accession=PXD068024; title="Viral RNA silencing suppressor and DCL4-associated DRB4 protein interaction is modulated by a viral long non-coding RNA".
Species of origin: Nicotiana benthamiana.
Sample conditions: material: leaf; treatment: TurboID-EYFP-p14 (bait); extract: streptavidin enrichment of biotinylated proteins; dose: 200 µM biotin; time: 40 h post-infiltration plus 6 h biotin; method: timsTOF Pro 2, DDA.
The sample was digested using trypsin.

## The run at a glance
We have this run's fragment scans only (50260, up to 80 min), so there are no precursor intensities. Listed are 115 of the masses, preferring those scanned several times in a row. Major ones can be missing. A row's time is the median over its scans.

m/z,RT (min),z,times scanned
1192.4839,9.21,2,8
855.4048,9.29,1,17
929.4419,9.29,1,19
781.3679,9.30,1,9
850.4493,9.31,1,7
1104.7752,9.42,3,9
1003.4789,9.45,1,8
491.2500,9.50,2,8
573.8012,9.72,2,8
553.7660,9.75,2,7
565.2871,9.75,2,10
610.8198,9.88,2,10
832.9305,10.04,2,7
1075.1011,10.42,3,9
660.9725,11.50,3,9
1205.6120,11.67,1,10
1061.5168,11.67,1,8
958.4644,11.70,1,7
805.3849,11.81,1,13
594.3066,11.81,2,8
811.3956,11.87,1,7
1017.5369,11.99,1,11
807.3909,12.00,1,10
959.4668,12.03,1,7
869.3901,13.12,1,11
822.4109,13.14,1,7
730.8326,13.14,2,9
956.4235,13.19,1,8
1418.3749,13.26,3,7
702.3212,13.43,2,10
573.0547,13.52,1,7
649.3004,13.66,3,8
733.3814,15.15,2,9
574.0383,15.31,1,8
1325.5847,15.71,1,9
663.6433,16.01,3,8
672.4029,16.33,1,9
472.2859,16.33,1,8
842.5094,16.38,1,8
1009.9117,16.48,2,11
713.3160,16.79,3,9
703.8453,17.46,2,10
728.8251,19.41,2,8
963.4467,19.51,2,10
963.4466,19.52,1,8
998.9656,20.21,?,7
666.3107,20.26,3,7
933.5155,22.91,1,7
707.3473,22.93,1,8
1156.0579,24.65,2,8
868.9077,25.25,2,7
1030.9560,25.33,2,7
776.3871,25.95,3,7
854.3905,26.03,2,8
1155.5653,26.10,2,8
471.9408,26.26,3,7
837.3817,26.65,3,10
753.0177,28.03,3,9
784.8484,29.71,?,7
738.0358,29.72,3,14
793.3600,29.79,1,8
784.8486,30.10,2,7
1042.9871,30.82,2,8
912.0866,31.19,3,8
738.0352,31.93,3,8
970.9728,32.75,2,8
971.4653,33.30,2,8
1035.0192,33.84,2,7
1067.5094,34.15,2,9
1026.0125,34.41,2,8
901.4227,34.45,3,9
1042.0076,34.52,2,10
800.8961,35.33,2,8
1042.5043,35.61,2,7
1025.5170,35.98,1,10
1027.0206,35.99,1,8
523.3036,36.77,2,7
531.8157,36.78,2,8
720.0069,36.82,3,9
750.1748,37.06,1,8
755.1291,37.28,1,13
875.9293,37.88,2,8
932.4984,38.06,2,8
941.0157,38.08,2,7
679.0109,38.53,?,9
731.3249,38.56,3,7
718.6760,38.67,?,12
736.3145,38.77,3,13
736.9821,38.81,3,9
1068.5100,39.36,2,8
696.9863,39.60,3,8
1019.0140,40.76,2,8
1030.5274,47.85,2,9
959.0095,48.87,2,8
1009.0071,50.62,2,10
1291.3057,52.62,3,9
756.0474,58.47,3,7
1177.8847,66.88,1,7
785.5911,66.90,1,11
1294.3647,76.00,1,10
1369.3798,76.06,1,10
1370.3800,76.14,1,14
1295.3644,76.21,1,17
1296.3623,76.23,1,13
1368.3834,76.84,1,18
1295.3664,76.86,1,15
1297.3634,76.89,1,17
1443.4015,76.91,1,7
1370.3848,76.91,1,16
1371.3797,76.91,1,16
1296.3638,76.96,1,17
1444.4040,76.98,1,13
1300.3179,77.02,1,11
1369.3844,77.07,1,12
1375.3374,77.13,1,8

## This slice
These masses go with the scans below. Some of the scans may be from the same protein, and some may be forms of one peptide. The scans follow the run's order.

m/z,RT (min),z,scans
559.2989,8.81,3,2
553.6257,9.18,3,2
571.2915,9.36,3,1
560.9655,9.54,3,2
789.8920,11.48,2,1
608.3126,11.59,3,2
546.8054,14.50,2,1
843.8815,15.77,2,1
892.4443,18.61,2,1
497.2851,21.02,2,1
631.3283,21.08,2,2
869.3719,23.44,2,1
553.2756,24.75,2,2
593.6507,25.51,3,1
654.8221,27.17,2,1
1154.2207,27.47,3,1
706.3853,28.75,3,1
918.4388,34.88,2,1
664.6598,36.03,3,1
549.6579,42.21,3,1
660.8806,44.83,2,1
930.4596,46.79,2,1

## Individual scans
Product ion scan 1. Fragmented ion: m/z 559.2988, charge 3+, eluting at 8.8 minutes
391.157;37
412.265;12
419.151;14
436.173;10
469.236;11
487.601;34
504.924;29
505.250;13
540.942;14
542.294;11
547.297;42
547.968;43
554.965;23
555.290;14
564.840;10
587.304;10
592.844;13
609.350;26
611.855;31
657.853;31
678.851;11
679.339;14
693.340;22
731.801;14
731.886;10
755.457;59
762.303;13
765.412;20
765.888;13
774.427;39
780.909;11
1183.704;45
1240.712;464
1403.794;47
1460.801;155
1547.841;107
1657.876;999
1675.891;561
Interpreted peaks: 1675.891: precursor, 1240.712: y11, 1460.801: y13, 1547.841: y14, 1403.794: y12, 1183.704: y10, 774.427: y14²⁺, 611.855: y11-H2O²⁺, 765.412: y14-H2O²⁺, 419.151: b4-NH3, 762.303: b8-NH3, 412.265: y3
Peptide matches:
1) QSGYGGQTKPIFHKK	very likely, 90%

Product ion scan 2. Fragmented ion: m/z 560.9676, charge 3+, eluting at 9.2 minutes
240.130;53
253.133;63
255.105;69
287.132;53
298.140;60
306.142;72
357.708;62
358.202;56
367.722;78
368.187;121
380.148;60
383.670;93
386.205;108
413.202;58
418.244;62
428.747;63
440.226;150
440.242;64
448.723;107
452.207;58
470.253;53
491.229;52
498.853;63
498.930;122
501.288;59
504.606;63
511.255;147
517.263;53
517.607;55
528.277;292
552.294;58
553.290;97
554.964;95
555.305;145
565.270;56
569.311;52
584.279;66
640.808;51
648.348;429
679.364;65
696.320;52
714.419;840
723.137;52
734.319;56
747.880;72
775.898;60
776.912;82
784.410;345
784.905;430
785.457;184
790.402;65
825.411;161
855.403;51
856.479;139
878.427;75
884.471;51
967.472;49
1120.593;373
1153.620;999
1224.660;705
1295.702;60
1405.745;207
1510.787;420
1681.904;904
Interpreted peaks: 1153.620: y12, 714.419: y7, 1224.660: y13, 784.905: y17²⁺+i, 648.348: y14²⁺, 1510.787: y16, 784.410: y17²⁺, 528.277: b6, 1405.745: y15-H2O, 785.457: y8, 825.411: b9, 511.255: b6-NH3, 856.479: y9, 368.187: b4-H2O, 386.205: b4, 554.964: precursor-H2O³⁺, 878.427: b10-H2O, 428.747: y9²⁺, 357.708: y7²⁺, 298.140: internal PAE, 1295.702: y14, 775.898: y17-NH3²⁺, 240.130: b3-H2O, 967.472: b11
Peptide matches:
1) IGSQAAPAEAAPAKEAAK	very likely, 90%

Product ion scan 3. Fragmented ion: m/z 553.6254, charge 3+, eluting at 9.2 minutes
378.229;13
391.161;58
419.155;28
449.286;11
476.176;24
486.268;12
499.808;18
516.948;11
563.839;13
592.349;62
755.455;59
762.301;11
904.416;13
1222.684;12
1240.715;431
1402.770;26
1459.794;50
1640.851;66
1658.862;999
Interpreted peaks: 1658.862: precursor, 1240.715: y11, 592.349: y10²⁺, 391.161: a4, 419.155: b4, 476.176: b5, 499.808: y8²⁺, 563.839: y9²⁺, 762.301: b8, 449.286: y7²⁺
Peptide matches:
1) [-17.0265]-QSGYGGQTKPIFHKK	very likely, 90%

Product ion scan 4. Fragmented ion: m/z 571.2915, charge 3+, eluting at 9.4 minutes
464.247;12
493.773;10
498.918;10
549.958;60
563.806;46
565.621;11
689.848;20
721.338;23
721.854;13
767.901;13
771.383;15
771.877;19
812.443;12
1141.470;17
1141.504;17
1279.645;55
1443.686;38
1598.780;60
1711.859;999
Interpreted peaks: 1711.859: precursor, 549.958: precursor-CH4SO³⁺, 1598.780: y14, 689.848: y12-CH4SO²⁺, 771.383: y13²⁺, 721.854: y12²⁺, 464.247: y4, 565.621: precursor-NH3³⁺
Peptide matches:
1) LGVTM[+15.9949]KSEEKELM[+15.9949]GK	very likely, 85%
2) something else	long shot, 15%

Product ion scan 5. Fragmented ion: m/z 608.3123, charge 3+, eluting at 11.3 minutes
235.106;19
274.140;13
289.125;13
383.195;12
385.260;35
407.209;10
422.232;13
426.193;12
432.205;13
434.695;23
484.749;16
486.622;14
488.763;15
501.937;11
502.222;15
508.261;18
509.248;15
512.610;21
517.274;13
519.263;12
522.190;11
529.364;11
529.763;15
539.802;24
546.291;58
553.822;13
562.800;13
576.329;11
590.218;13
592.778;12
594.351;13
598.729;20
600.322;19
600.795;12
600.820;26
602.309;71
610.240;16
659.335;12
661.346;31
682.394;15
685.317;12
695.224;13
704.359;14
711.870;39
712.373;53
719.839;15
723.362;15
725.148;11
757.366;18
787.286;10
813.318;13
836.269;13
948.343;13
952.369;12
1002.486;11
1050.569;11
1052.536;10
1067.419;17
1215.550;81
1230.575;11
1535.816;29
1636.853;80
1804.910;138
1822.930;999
Interpreted peaks: 1822.930: precursor, 1636.853: y14, 602.309: precursor-H2O³⁺, 546.291: y14³⁺, 712.373: y12²⁺+i, 711.870: y12²⁺, 385.260: y3, 661.346: y11²⁺, 1535.816: y13, 539.802: y9²⁺, 512.610: y13³⁺, 719.839: b13²⁺, 383.195: b4-H2O, 576.329: y5-NH3, 1230.575: b11, 1002.486: b9
Peptide matches:
1) N[+0.9840]ATLTNEKEVEAHPIR	very likely, 95%

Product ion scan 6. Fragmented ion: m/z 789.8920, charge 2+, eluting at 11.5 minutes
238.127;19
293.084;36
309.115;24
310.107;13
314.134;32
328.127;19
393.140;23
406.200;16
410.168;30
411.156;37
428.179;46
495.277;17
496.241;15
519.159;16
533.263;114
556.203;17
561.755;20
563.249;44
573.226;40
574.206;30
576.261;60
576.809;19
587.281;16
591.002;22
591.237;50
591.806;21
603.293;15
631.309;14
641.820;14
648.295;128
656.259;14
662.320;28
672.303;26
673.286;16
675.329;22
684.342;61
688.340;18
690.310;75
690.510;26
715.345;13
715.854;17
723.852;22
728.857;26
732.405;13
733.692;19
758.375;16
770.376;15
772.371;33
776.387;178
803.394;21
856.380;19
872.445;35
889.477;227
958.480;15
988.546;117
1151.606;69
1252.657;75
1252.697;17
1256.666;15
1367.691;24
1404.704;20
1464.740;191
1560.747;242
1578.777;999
Interpreted peaks: 1578.777: precursor, 889.477: y7, 1464.740: y12, 776.387: y6, 648.295: y5, 988.546: y8, 533.263: y4, 690.310: b6, 1252.657: y10, 1151.606: y9, 684.342: y11²⁺, 591.237: b5, 428.179: b4, 563.249: a5, 573.226: b5-H2O, 411.156: b4-NH3, 872.445: y7-NH3, 314.134: internal PDT, 410.168: b4-H2O, 574.206: b5-NH3, 672.303: b6-H2O, 1367.691: y11, 309.115: b3-H2O, 675.329: y11-H2O²⁺, 723.852: y12-H2O²⁺, 803.394: b7, 758.375: y6-H2O, 673.286: b6-NH3, 310.107: b3-NH3
Peptide matches:
1) NPDTYVLKDQETR	near certain, 99%

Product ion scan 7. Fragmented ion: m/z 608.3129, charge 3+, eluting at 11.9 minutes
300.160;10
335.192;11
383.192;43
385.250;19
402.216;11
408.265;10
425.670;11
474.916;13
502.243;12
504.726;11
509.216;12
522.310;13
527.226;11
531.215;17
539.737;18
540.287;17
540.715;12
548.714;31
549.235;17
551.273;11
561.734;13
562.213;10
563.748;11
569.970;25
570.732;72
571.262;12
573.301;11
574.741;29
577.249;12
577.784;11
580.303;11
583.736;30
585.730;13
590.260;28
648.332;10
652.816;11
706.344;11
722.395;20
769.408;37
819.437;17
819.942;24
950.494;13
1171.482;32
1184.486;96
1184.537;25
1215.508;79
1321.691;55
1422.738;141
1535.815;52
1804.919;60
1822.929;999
Interpreted peaks: 1822.929: precursor, 1422.738: y12, 1321.691: y11, 1535.815: y13, 383.192: b4-H2O, 569.970: y15³⁺, 722.395: y6, 385.250: y3, 522.310: y4, 950.494: y8, 502.243: b5, 551.273: b10²⁺
Peptide matches:
1) N[+0.9840]ATLTNEKEVEAHPIR	likely, 70%
2) something else	long shot, 30%

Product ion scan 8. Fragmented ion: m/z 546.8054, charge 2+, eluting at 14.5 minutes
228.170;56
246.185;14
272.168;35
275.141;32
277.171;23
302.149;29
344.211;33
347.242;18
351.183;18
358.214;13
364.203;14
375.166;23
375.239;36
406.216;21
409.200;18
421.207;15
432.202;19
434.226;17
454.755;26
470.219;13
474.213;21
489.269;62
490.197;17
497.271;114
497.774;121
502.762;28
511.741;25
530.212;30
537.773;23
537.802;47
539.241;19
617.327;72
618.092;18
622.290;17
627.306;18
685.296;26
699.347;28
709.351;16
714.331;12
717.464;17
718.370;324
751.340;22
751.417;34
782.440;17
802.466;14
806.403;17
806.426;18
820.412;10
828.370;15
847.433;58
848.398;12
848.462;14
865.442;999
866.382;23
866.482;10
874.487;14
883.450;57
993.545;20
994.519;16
Interpreted peaks: 865.442: y7, 718.370: y6, 497.774: y8²⁺+i, 497.271: y8²⁺, 617.327: y5, 847.433: y7-H2O, 228.170: b2, 537.802: precursor-H2O²⁺, 375.239: b3, 993.545: y8, 351.183: y6-NH3²⁺, 347.242: a3, 358.214: b3-NH3
Peptide matches:
1) VKFTAEELR	near certain, 98%

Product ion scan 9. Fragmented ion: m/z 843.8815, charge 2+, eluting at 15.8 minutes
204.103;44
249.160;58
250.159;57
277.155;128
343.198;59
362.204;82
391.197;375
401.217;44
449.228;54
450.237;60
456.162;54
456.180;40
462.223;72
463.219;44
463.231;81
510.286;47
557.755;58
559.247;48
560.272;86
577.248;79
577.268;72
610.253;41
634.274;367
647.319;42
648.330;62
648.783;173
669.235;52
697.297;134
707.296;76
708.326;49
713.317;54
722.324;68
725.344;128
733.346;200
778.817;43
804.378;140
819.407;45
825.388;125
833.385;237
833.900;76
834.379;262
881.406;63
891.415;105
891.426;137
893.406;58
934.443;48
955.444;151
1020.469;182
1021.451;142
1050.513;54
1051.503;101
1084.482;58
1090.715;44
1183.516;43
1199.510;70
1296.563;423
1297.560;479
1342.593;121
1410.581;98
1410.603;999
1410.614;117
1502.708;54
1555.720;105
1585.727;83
Interpreted peaks: 1410.603: y12, 1297.560: y11+i, 1296.563: y11, 391.197: b3, 648.783: y11²⁺, 955.444: y8, 697.297: y12-NH3²⁺, 277.155: b2, 725.344: y6, 560.272: y5-H2O, 362.204: y3, 1199.510: y10, 249.160: a2, 1084.482: y9, 708.326: y6-NH3, 778.817: y13-NH3²⁺
Peptide matches:
1) IYNPDEETFESSQK	near certain, 99%

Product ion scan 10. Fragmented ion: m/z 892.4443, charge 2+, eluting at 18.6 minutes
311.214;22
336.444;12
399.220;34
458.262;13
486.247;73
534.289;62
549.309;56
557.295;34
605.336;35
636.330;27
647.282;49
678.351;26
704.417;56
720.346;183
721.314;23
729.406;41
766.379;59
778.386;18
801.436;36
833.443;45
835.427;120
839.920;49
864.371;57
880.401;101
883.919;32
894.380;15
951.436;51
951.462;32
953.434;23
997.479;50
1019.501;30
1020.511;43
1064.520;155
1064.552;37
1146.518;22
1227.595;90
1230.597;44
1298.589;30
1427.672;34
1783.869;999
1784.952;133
Interpreted peaks: 1783.869: precursor, 720.346: b6, 1064.520: y10, 880.401: y8, 1227.595: y11, 486.247: b4, 549.309: y5, 951.436: y9, 833.443: b7, 557.295: b5, 1427.672: y13, 883.919: precursor-NH3²⁺, 1019.501: b9, 678.351: y6, 778.386: y14²⁺, 458.262: a4
Peptide matches:
1) DLKEAYIADSESSSIR	near certain, 99%

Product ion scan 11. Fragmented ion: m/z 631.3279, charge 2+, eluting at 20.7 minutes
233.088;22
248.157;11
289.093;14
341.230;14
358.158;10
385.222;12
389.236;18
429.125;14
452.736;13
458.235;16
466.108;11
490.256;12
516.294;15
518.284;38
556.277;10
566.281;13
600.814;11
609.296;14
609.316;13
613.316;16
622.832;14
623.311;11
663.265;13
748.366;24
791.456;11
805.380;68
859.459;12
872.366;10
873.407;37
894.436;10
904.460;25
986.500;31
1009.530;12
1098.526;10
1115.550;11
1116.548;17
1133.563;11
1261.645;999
Interpreted peaks: 1261.645: precursor, 518.284: y4, 873.407: b7, 986.500: b8, 389.236: y3, 385.222: b3, 1115.550: b9, 1098.526: b9-NH3
Peptide matches:
1) RIDMVEELEK	very likely, 90%

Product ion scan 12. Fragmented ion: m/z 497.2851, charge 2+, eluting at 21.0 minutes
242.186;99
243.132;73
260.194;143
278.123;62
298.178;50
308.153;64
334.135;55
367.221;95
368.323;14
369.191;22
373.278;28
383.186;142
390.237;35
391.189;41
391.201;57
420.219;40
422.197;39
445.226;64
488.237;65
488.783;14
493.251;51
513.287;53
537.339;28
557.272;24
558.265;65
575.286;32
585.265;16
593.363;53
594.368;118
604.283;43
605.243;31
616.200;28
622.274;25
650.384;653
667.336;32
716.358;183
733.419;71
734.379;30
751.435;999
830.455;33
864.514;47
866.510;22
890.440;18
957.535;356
Interpreted peaks: 751.435: y7, 650.384: y6, 716.358: b7-H2O, 260.194: y2, 383.186: b4-H2O, 242.186: y2-H2O, 243.132: b2, 733.419: y7-H2O, 593.363: y5, 864.514: y8, 390.237: internal YII, 734.379: b7, 373.278: y3
Peptide matches:
1) ELTGGYIIK	near certain, 99%

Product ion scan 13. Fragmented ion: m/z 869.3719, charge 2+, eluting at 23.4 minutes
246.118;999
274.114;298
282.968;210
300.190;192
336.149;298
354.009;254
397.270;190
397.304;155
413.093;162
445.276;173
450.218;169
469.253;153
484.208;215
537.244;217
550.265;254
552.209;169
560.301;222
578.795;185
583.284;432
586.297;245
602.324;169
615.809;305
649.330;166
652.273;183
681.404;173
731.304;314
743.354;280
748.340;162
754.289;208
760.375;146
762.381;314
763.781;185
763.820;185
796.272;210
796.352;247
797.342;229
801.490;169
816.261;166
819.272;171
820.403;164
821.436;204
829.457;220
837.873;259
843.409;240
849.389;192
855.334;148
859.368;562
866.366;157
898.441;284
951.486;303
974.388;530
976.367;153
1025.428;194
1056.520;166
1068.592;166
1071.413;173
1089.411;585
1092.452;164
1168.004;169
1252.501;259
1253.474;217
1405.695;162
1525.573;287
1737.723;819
Interpreted peaks: 1089.411: y9, 859.368: y7, 974.388: y8, 583.284: y5, 1525.573: y12, 1252.501: y10, 754.289: y12-H2O²⁺, 300.190: b3, 1071.413: y9-H2O, 552.209: internal SWYD, 649.330: b5
Peptide matches:
1) LVSWYDN[+0.9840]EM[+15.9949]GYSTR	near certain, 99%

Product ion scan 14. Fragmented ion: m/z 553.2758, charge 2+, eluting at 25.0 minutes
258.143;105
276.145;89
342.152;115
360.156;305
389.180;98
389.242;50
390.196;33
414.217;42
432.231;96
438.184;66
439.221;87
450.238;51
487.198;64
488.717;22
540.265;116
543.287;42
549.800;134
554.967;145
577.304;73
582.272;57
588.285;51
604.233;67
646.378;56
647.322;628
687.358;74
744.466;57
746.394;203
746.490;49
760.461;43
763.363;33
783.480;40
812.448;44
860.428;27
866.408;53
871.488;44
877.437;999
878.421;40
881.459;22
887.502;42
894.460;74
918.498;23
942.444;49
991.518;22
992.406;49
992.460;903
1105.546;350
Interpreted peaks: 877.437: y7, 992.460: y8, 647.322: y5, 1105.546: precursor, 360.156: b3, 746.394: y6, 342.152: b3-H2O, 258.143: y2-H2O, 439.221: y7²⁺, 389.242: y3
Peptide matches:
1) IDMVEELEK	near certain, 99%

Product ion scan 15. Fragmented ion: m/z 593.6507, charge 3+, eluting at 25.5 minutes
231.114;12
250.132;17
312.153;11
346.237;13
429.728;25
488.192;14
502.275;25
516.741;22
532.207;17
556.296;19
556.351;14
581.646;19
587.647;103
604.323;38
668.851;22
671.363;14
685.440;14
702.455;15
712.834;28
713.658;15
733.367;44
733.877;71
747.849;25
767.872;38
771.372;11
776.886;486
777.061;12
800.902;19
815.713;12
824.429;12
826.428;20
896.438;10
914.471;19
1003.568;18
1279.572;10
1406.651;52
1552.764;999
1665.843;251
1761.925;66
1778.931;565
Interpreted peaks: 1552.764: y13, 1778.931: precursor, 776.886: y13²⁺, 1665.843: y14, 587.647: precursor-H2O³⁺, 733.367: y12²⁺, 604.323: y10²⁺, 767.872: y13-H2O²⁺, 502.275: y8²⁺, 668.851: y11²⁺, 1003.568: y8, 702.455: y6, 556.351: y5-H2O, 824.429: y14-H2O²⁺
Peptide matches:
1) ILSEEFGWDKDLAKK	near certain, 99%

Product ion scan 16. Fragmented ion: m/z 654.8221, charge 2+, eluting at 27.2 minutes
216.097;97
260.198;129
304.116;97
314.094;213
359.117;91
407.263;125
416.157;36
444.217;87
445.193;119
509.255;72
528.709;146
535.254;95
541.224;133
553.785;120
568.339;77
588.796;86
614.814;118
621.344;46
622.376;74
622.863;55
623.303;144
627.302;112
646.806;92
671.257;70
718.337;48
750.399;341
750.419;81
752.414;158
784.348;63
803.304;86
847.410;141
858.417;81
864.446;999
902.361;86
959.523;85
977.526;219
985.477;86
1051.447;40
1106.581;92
Interpreted peaks: 864.446: y7, 750.399: y6, 977.526: y8, 314.094: b3-H2O, 847.410: y7-NH3, 541.224: b5-H2O, 260.198: y2, 407.263: y3, 553.785: y9²⁺, 445.193: b4, 304.116: a3, 1106.581: y9, 359.117: internal NED, 588.796: y10-NH3²⁺, 803.304: b7, 902.361: b8, 959.523: y8-H2O, 671.257: b6-NH3
Peptide matches:
1) DSELNEDVFIK	near certain, 99%

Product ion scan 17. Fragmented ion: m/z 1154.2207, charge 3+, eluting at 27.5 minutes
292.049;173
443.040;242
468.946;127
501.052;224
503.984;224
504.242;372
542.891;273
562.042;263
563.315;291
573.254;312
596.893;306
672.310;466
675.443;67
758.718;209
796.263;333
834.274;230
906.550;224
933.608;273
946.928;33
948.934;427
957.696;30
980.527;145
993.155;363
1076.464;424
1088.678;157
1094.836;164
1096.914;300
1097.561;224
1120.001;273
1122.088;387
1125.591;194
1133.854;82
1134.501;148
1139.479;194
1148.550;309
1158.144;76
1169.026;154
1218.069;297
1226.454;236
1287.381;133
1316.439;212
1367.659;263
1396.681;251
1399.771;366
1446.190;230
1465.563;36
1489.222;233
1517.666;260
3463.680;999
Interpreted peaks: none made
Peptide matches: unassigned

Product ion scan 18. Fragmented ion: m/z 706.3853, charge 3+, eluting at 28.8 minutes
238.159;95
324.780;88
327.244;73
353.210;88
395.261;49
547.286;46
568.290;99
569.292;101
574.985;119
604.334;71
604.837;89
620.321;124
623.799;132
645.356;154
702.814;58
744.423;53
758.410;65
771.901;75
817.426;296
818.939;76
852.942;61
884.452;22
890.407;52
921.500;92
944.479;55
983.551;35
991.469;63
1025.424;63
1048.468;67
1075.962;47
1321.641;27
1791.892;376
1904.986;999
Interpreted peaks: 1904.986: y18, 1791.892: y17, 817.426: y15²⁺, 645.356: y6, 568.290: y10²⁺, 921.500: b18²⁺, 852.942: y16²⁺, 944.479: y18-NH3²⁺, 744.423: y7, 395.261: b4-H2O, 1321.641: y12
Peptide matches:
1) VIISAPSKDAPM[+15.9949]FVVGVNEK	very likely, 90%

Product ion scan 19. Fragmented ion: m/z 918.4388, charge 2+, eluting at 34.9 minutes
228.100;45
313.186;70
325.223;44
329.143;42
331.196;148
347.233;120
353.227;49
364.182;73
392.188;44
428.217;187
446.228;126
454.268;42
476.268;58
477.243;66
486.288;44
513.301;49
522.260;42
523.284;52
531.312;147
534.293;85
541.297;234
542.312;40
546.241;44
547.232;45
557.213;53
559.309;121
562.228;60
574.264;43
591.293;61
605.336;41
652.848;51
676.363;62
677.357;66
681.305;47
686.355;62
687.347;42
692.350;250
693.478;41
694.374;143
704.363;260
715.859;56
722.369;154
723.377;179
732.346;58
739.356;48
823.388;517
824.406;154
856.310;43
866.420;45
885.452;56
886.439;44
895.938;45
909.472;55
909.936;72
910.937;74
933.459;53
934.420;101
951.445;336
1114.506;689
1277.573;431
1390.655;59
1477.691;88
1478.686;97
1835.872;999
Interpreted peaks: 1835.872: precursor, 1114.506: y9, 823.388: y7, 1277.573: y10, 951.445: y8, 704.363: b7-H2O, 692.350: y6, 541.297: b6-H2O, 428.217: b5-H2O, 722.369: b7, 824.406: y14²⁺, 531.312: a6, 694.374: a7, 446.228: b5, 559.309: b6, 347.233: y3, 934.420: y8-NH3, 1478.686: y12+i, 1477.691: y12, 909.936: precursor-NH3²⁺, 591.293: y5, 1390.655: y11, 476.268: y4, 885.452: b8, 739.356: y12²⁺, 866.420: y15-NH3²⁺, 228.100: b3-H2O, 574.264: y5-NH3
Peptide matches:
1) STGISLYYQMTDESLK	near certain, 99%

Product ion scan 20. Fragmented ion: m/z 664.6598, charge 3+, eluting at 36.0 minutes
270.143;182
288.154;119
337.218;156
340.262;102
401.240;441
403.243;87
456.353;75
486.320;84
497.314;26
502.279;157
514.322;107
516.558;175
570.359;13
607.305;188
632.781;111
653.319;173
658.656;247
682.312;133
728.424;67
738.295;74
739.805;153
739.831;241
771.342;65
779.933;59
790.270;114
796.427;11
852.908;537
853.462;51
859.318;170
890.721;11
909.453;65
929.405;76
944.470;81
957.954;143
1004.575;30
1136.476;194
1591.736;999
Interpreted peaks: 1591.736: y13, 852.908: y14²⁺, 401.240: b4, 658.656: precursor-H2O³⁺, 739.831: y12²⁺, 1136.476: y9, 270.143: b3-H2O, 682.312: y11²⁺, 288.154: b3, 632.781: y10²⁺, 514.322: b5, 340.262: internal ILL, 944.470: y16-NH3²⁺, 738.295: y6, 728.424: b7, 909.453: y15²⁺
Peptide matches:
1) SSILLDVKPWDDETDMK	near certain, 99%

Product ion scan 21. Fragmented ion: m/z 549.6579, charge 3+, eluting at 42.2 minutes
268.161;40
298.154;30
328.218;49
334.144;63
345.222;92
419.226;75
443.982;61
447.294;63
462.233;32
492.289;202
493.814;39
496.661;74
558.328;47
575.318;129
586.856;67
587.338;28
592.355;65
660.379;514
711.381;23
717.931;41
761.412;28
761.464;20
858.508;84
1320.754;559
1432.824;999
Interpreted peaks: 1432.824: y13, 660.379: y12²⁺, 492.289: y4, 345.222: y3, 858.508: y8, 328.218: b3, 558.328: y10²⁺, 493.814: y9²⁺, 462.233: internal FGEK, 761.464: y7
Peptide matches:
1) TLLFGEKPVAVFGIR	near certain, 99%

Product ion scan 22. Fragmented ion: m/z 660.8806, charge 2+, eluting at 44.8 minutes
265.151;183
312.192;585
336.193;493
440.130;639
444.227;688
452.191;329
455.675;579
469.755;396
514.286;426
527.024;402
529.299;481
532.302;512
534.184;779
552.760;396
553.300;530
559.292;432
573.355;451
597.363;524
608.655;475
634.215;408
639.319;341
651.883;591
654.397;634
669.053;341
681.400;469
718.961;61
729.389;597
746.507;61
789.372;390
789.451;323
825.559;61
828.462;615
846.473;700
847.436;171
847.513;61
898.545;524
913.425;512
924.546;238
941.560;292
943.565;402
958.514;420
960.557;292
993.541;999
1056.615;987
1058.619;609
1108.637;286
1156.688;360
Interpreted peaks: 993.541: y9, 1056.615: b10, 846.473: y8, 828.462: y8-H2O, 651.883: precursor-H2O²⁺, 336.193: y3, 789.451: b7
Peptide matches:
1) TLLFGEKPVAVF	likely, 80%
2) something else	long shot, 20%

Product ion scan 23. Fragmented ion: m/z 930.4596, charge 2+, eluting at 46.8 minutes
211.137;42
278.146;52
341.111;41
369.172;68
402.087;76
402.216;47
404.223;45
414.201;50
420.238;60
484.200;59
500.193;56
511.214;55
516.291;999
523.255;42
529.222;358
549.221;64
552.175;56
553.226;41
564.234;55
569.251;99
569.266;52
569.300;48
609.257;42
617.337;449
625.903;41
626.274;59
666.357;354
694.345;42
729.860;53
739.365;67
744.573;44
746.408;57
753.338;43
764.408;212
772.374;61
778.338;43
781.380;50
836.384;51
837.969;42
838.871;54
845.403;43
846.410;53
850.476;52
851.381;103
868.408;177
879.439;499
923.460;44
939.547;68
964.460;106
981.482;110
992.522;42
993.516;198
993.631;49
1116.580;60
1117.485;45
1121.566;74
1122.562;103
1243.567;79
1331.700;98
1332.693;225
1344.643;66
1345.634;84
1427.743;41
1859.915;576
Interpreted peaks: 516.291: y4, 1859.915: precursor, 879.439: y7, 617.337: y5, 529.222: b5, 666.357: y11²⁺, 764.408: y6, 868.408: b8, 981.482: b9, 964.460: b9-NH3, 851.381: b8-NH3, 1122.562: y9+i, 1331.700: y11, 1243.567: b11, 1121.566: y9, 739.365: b7, 1344.643: b12, 772.374: y13-NH3²⁺, 626.274: b6, 746.408: y6-H2O, 511.214: b5-H2O, 414.201: b4, 402.216: y3-NH3, 845.403: y14²⁺, 609.257: b6-NH3, 992.522: y8
Peptide matches:
1) GLENDPIEIDFTPPFR	near certain, 99%

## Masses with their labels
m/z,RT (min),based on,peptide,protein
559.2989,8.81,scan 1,QSGYGGQTKPIFHKK,60S ribosomal protein L44-like (A0A1U7VKU7)
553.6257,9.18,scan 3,[-17.0265]-QSGYGGQTKPIFHKK,60S ribosomal protein L44-like (A0A1U7VKU7)
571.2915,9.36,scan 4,LGVTM[+15.9949]KSEEKELM[+15.9949]GK,Elongation factor 2 (A0A1U7YHJ7)
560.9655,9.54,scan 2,IGSQAAPAEAAPAKEAAK,Elongation factor 1-beta (A0A1S3WZX1)
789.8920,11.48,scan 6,NPDTYVLKDQETR,Lysine--tRNA ligase (A0A1U7WKX1)
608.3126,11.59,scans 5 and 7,N[+0.9840]ATLTNEKEVEAHPIR,Elongation factor 2 (A0A1U7YHJ7)
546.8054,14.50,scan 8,VKFTAEELR,Elongation factor 2 (A0A1U7YHJ7)
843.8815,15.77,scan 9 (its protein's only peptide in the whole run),IYNPDEETFESSQK,Pathogen-related protein isoform X3 (A0A1S4D4V0) (rests on one peptide)
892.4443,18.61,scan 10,DLKEAYIADSESSSIR,NHL repeat-containing protein 2 (A0A1U7XMV4)
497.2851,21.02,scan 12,ELTGGYIIK,Lysine--tRNA ligase (A0A1U7WKX1)
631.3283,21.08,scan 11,RIDMVEELEK,Lysine--tRNA ligase (A0A1U7WKX1)
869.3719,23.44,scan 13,LVSWYDN[+0.9840]EM[+15.9949]GYSTR,Glyceraldehyde-3-phosphate dehydrogenase (A0A1S4BYQ0)
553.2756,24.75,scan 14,IDMVEELEK,Lysine--tRNA ligase (A0A1U7WKX1)
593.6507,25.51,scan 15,ILSEEFGWDKDLAKK,Elongation factor 2 (A0A1U7YHJ7)
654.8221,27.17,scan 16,DSELNEDVFIK,Lysine--tRNA ligase (A0A1U7WKX1)
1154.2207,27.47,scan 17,unassigned,-
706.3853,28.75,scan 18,VIISAPSKDAPM[+15.9949]FVVGVNEK,Glyceraldehyde-3-phosphate dehydrogenase (A0A1S4BYQ0)
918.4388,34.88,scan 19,STGISLYYQMTDESLK,Elongation factor 2 (A0A1U7YHJ7)
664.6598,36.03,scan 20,SSILLDVKPWDDETDMK,Elongation factor 1-beta (A0A1S3WZX1)
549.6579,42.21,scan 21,TLLFGEKPVAVFGIR,Glyceraldehyde-3-phosphate dehydrogenase (A0A1S4BYQ0)
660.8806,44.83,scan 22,TLLFGEKPVAVF (uncertain),"Glyceraldehyde-3-phosphate dehydrogenase (A0A1S4BYQ0), if the peptide is right"
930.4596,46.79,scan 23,GLENDPIEIDFTPPFR,Lysine--tRNA ligase (A0A1U7WKX1)

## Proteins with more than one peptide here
- Scans 2 and 20: 2 peptides of Elongation factor 1-beta (LOC107759618, A0A1S3WZX1, Nicotiana tabacum). These scans cover residues 79-96 and 138-154 of its 226 residues.
- Scans 4, 5, 8, 15 and 19: 5 peptides of Elongation factor 2 (LOC104247157, A0A1U7YHJ7, Nicotiana sylvestris). These scans cover residues 2-10, 72-87, 301-315, 464-479 and 619-633 of its 850 residues. Scan 7 may belong here too.
- Scans 6, 11, 12, 14, 16 and 23: 6 peptides of Lysine--tRNA ligase (LOC104224877, A0A1U7WKX1, Nicotiana sylvestris). These scans cover residues 131-141, 207-219, 357-365 and 370-395 of its 612 residues.
- Scans 13, 18 and 21: 3 peptides of Glyceraldehyde-3-phosphate dehydrogenase (LOC107813294, A0A1S4BYQ0, Nicotiana tabacum). These scans cover residues 68-82, 121-140 and 312-325 of its 337 residues. Scan 22 may belong here too.